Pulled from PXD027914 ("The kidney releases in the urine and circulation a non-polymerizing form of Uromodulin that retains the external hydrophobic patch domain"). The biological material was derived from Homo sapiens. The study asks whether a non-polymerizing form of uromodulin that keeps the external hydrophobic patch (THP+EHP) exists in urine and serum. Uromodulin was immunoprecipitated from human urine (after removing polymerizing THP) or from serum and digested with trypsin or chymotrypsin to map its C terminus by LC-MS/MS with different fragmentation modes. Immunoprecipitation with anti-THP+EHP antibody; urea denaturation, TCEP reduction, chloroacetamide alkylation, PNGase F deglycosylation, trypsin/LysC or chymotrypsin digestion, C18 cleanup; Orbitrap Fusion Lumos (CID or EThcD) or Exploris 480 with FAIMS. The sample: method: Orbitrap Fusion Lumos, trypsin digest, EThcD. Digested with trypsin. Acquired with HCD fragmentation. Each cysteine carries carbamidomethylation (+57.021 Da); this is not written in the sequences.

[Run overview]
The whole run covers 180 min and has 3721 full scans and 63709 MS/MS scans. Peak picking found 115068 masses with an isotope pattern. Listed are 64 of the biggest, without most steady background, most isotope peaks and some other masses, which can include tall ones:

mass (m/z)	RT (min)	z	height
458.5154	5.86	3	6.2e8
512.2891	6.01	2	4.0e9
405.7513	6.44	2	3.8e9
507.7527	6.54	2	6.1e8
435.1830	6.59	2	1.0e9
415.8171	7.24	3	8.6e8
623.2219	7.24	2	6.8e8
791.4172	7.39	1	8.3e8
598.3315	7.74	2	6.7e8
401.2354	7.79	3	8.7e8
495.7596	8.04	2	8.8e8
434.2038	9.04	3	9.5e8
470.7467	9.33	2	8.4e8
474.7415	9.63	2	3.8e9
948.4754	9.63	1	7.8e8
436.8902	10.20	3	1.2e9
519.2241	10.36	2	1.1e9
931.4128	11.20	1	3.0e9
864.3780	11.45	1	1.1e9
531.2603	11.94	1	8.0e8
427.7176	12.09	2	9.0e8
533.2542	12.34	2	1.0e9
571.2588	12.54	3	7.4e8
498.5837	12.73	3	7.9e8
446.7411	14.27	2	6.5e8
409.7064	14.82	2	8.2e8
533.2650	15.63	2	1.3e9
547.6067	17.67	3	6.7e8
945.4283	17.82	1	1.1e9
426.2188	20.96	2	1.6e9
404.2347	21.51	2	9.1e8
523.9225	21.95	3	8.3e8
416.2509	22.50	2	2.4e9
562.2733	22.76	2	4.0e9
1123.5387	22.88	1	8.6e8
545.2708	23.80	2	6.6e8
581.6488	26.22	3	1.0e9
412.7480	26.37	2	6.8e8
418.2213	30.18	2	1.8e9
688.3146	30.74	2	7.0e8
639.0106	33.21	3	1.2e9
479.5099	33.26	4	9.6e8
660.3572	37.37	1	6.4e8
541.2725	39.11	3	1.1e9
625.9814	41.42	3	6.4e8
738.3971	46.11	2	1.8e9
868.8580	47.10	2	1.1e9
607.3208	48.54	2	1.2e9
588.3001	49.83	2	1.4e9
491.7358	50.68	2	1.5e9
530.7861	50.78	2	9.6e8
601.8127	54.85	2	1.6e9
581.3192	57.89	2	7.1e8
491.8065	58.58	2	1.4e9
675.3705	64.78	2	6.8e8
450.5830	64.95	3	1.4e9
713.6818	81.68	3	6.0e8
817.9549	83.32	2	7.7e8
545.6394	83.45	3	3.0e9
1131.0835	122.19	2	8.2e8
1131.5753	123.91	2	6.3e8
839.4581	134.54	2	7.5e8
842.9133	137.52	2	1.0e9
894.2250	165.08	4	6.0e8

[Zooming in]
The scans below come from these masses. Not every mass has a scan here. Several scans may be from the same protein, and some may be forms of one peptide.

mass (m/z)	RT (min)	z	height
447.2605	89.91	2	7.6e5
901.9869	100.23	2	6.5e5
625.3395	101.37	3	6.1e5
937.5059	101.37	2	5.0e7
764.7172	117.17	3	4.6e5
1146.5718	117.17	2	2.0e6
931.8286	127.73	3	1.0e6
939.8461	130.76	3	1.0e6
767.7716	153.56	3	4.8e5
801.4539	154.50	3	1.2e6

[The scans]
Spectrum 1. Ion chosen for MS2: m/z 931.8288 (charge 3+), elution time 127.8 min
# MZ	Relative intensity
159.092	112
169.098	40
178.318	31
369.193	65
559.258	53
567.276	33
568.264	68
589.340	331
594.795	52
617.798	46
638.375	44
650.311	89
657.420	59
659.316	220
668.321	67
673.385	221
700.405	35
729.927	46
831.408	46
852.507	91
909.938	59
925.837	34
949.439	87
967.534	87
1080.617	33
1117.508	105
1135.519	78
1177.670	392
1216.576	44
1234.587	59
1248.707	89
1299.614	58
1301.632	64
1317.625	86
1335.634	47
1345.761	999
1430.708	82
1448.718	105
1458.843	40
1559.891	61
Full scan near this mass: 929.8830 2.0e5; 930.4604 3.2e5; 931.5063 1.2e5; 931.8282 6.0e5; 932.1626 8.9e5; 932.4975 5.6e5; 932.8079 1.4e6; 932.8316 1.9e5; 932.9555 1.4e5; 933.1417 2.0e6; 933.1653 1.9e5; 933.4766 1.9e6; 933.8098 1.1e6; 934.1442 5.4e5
Ions assigned: imm. W = 159.092; int PA = 169.098; b10-H2O^2 = 559.258; b10^2 = 568.264; y10^2 = 589.340; b11^2 = 617.798; y5 = 638.375; b12-H2O^2 = 659.316; b12^2 = 668.321; y12^2 = 673.385; y13^2 = 729.927; y7 = 852.507; b9 = 949.439; y8 = 967.534; y9 = 1080.617; b10-H2O = 1117.508; b10 = 1135.519; y10 = 1177.670; b11-H2O = 1216.576; b11 = 1234.587; y11 = 1248.707; b12-H2O = 1317.625; b12 = 1335.634; y12 = 1345.761; b13-H2O = 1430.708; b13 = 1448.718; y13 = 1458.843; y14 = 1559.891
Likeliest peptide: EPAIHSEGQWVTLPAPLDTINVHLR
Assignment confidence: 90%
From: Lysosomal alpha-glucosidase (GAA, P10253)

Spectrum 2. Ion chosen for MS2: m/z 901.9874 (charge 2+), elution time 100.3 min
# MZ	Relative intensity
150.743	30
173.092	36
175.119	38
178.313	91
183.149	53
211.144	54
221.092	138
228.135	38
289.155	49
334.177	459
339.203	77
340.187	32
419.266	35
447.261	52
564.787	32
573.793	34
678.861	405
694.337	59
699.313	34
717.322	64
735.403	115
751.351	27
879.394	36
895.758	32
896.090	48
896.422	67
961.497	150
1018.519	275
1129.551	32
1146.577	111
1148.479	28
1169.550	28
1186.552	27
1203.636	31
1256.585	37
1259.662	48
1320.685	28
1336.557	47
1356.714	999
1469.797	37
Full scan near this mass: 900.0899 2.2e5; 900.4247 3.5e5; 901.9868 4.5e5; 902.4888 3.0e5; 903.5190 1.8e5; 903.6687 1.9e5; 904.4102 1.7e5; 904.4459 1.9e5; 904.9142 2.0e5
Ions assigned: y1 = 175.119; int IP-CO = 183.149; int IP = 211.144; b2 = 221.092; b3 = 334.177; int PLQ = 339.203; a4 = 419.266; b4 = 447.261; y11-H2O^2 = 564.787; y11^2 = 573.793; y13^2 = 678.861; y6 = 694.337; y14^2 = 735.403; y9 = 961.497; y10 = 1018.519; y11-NH3 = 1129.551; y11 = 1146.577; y12 = 1259.662; y13 = 1356.714; y14 = 1469.797
Likeliest peptide: GYIIPLQGPGLTTTESR
Assignment confidence: 99%
From: Lysosomal alpha-glucosidase (GAA, P10253)

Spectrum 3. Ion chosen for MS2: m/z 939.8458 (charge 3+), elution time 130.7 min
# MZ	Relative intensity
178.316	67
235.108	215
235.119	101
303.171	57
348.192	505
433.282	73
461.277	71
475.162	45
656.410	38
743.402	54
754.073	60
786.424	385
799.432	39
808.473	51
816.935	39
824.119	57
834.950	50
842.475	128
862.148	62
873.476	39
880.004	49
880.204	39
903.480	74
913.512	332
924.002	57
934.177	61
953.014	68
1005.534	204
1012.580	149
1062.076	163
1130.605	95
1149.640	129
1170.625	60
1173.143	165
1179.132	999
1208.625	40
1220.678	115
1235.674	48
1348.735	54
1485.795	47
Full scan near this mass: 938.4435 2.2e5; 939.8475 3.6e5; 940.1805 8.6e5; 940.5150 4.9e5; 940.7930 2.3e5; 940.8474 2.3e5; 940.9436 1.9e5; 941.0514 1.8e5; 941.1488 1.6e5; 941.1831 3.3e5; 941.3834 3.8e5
Ions assigned: b2 = 235.108; int PH = 235.119; b3 = 348.192; a4 = 433.282; b4 = 461.277; y6 = 656.410; y14^2 = 743.402; b13^2 = 799.432; b7 = 808.473; y15^2 = 816.935; y22^3 = 824.119; b14^2 = 834.950; y8 = 842.475; y16^2 = 873.476; b15^2 = 903.480; y9 = 913.512; y17^2 = 924.002; precursor-NH3^3 = 934.177; b16^2 = 953.014; y18^2 = 1005.534; y10 = 1012.580; y19^2 = 1062.076; y20^2 = 1130.605; y11 = 1149.640; y21-NH3^2 = 1170.625; y21^2 = 1179.132; b22-NH3^2 = 1208.625; y12 = 1220.678; y22^2 = 1235.674; y13 = 1348.735; y14 = 1485.795
Likeliest peptide: YALLPHLYTLFHQAHVAGETVARPL
Assignment confidence: 99%
From: Lysosomal alpha-glucosidase (GAA, P10253)

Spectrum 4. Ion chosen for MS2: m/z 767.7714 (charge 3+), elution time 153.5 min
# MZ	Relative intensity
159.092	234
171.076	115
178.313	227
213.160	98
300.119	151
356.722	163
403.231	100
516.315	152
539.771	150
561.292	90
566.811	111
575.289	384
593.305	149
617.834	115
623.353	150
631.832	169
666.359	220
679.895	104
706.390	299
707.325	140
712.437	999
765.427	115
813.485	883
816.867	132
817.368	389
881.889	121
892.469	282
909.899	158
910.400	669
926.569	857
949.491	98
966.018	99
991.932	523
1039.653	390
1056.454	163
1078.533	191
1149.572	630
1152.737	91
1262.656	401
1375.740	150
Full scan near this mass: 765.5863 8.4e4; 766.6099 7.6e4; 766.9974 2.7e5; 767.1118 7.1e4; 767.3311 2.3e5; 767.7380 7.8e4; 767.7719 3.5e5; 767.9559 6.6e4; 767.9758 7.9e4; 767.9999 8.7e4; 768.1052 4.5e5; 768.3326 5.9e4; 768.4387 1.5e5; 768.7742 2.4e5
Ions assigned: imm. W = 159.092; int VL = 213.160; y7^2 = 356.722; y4 = 403.231; y5 = 516.315; b9^2 = 539.771; b10^2 = 575.289; b5 = 593.305; b11^2 = 631.832; b6 = 706.390; y7 = 712.437; y8 = 813.485; b7 = 892.469; y9 = 926.569; b8 = 949.491; y10 = 1039.653; b9 = 1078.533; b10 = 1149.572; y11 = 1152.737; b11 = 1262.656; b12 = 1375.740
Likeliest peptide: VDHQLLWGEALLITPVLQAGK
Assignment confidence: 99%
From: Lysosomal alpha-glucosidase (GAA, P10253)

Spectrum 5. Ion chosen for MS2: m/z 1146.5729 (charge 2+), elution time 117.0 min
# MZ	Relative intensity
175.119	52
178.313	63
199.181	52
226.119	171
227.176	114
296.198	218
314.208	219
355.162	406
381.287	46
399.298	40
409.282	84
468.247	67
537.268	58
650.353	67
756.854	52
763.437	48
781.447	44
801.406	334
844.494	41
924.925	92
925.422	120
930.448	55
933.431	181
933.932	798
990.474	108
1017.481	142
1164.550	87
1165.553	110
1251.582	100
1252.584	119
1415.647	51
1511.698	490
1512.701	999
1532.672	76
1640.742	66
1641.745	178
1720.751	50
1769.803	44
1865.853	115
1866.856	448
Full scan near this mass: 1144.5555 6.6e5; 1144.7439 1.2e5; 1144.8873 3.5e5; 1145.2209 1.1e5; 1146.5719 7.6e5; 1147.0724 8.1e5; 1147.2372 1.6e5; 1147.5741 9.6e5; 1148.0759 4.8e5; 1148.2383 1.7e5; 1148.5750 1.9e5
Ions assigned: y1 = 175.119; a2 = 199.181; b2 = 227.176; b3-H2O = 296.198; b3 = 314.208; int PQE = 355.162; b4-H2O = 409.282; int LPQE = 468.247; b7-H2O = 763.437; b7 = 781.447; y7 = 801.406; y16-NH3^2 = 924.925; y16-NH3^2 iso1 = 925.422; y8 = 930.448; y16^2 = 933.431; y9 = 1017.481; y10 = 1164.550; y10 iso1 = 1165.553; y11 = 1251.582; y11 iso1 = 1252.584; y13 = 1511.698; y14 = 1640.742; y16 = 1865.853
Likeliest peptide: LLSLPQEPYSFSEPAQQAMR
Assignment confidence: 99%
From: Lysosomal alpha-glucosidase (GAA, P10253)

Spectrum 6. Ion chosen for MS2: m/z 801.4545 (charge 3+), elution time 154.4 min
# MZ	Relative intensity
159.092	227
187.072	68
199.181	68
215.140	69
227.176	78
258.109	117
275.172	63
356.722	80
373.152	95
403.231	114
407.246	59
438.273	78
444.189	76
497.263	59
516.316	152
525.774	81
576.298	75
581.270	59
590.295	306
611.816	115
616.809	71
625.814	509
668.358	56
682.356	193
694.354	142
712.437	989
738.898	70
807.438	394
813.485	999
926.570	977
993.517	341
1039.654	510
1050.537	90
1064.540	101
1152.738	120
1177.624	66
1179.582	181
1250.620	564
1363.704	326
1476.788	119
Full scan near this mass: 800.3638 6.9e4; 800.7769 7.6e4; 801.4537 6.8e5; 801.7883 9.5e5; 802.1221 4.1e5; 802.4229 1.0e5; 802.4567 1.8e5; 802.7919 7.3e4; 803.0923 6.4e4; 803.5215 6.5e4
Relative to scan 4, this peptide measures about 101.05 Da heavier. The peaks in common include that scan's y4, y5, y7, y7^2, y8, y9, y10 and y11. Shifted by that mass: scan 4's b5 to 694.354 (b6 here), b6 to 807.438 (b7 here), b7 to 993.517 (b8 here), b8 to 1050.537 (b9 here), b9 to 1179.582 (b10 here).
Ions assigned: imm. W = 159.092; int GE = 187.072; int LL-CO = 199.181; int IT = 215.140; int LL = 227.176; int GEA = 258.109; y3 = 275.172; y7^2 = 356.722; int WGE = 373.152; y4 = 403.231; y8^2 = 407.246; int PVLQ = 438.273; int WGEA = 444.189; b8^2 = 497.263; y5 = 516.316; b9^2 = 525.774; b5 = 581.270; b10^2 = 590.295; b11-H2O^2 = 616.809; b11^2 = 625.814; b12^2 = 682.356; b6 = 694.354; y7 = 712.437; b13^2 = 738.898; b7 = 807.438; y8 = 813.485; y9 = 926.570; b8 = 993.517; y10 = 1039.654; b9 = 1050.537; y11 = 1152.738; b10 = 1179.582; b11 = 1250.620; b12 = 1363.704; b13 = 1476.788
Likeliest peptide: TVDHQLLWGEALLITPVLQAGK
Assignment confidence: 99%
From: Lysosomal alpha-glucosidase (GAA, P10253)

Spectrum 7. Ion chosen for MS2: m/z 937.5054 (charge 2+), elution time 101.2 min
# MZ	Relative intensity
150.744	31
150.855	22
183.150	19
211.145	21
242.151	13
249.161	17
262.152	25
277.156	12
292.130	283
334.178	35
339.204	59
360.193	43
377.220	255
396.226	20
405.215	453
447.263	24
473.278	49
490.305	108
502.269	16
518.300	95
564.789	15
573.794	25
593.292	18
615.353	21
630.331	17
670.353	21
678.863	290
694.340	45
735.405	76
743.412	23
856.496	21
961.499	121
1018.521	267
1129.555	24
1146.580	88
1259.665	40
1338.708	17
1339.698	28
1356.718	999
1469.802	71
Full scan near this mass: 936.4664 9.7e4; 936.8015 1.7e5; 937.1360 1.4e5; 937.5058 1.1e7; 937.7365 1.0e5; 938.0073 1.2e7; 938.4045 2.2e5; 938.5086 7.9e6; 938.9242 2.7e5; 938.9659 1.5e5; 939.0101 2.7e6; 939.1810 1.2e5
Compared with scan 2, this peptide measures about 71.04 Da heavier. Recurring here: that scan's y10, y11, y11^2, y12, y13, y13^2, y14 and y14^2. Shifted by that mass: scan 2's b2 to 292.130 (b3 here), b3 to 405.215 (b4 here), b4 to 518.300 (b5 here).
Ions assigned: int IP-CO = 183.150; int IP = 211.145; int LQ = 242.151; int YI-CO = 249.161; y2 = 262.152; int YI = 277.156; b3 = 292.130; int GYI = 334.178; int PLQ = 339.204; a4 = 377.220; int PLQG = 396.226; b4 = 405.215; int GYII = 447.263; a5 = 490.305; b5 = 518.300; y11-H2O^2 = 564.789; y11^2 = 573.794; y5 = 593.292; b6 = 615.353; y12^2 = 630.331; y13-NH3^2 = 670.353; y13^2 = 678.863; y6 = 694.340; y14^2 = 735.405; b8 = 856.496; y9 = 961.499; y10 = 1018.521; y11-NH3 = 1129.555; y11 = 1146.580; y12 = 1259.665; y13-H2O = 1338.708; y13-NH3 = 1339.698; y13 = 1356.718; y14 = 1469.802
Likeliest peptide: AGYIIPLQGPGLTTTESR
Assignment confidence: 99%
From: Lysosomal alpha-glucosidase (GAA, P10253)

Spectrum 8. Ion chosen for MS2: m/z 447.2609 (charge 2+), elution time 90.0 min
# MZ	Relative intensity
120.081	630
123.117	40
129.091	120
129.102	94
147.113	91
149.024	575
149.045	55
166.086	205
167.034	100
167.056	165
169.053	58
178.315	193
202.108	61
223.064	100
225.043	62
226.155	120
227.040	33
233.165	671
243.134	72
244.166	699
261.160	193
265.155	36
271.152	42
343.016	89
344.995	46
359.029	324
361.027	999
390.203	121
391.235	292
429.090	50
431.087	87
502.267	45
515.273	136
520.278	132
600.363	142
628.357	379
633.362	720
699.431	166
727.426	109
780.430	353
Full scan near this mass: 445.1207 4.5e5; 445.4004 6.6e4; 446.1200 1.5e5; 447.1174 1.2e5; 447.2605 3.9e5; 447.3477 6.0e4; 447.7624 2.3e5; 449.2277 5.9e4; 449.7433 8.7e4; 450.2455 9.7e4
Ions assigned: imm. F = 120.081; y1-H2O = 129.102; y1 = 147.113; y2-H2O = 226.155; a2 = 233.165; int LE = 243.134; y2 = 244.166; b2 = 261.160; int FLE = 390.203; y3 = 391.235; y4-H2O = 502.267; y4 = 520.278; y5 = 633.362; y6 = 780.430
Likeliest peptide: LFLEFPK
Assignment confidence: 99%
From: Lysosomal alpha-glucosidase (GAA, P10253)

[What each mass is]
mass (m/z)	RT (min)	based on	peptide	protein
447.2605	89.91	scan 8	LFLEFPK	GAA
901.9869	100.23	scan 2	GYIIPLQGPGLTTTESR	GAA
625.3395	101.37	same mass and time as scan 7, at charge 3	AGYIIPLQGPGLTTTESR	GAA
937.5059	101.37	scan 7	AGYIIPLQGPGLTTTESR	GAA
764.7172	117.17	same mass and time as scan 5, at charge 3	LLSLPQEPYSFSEPAQQAMR	GAA
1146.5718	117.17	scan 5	LLSLPQEPYSFSEPAQQAMR	GAA
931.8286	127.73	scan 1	EPAIHSEGQWVTLPAPLDTINVHLR	GAA
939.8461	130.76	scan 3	YALLPHLYTLFHQAHVAGETVARPL	GAA
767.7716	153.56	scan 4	VDHQLLWGEALLITPVLQAGK	GAA
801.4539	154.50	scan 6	TVDHQLLWGEALLITPVLQAGK	GAA

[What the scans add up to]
- Scans 1, 2, 3, 4, 5, 6, 7 and 8: 8 peptides of Lysosomal alpha-glucosidase (GAA, P10253). These scans cover residues 677-696, 703-733, 739-760 and 795-837 of its 952 residues.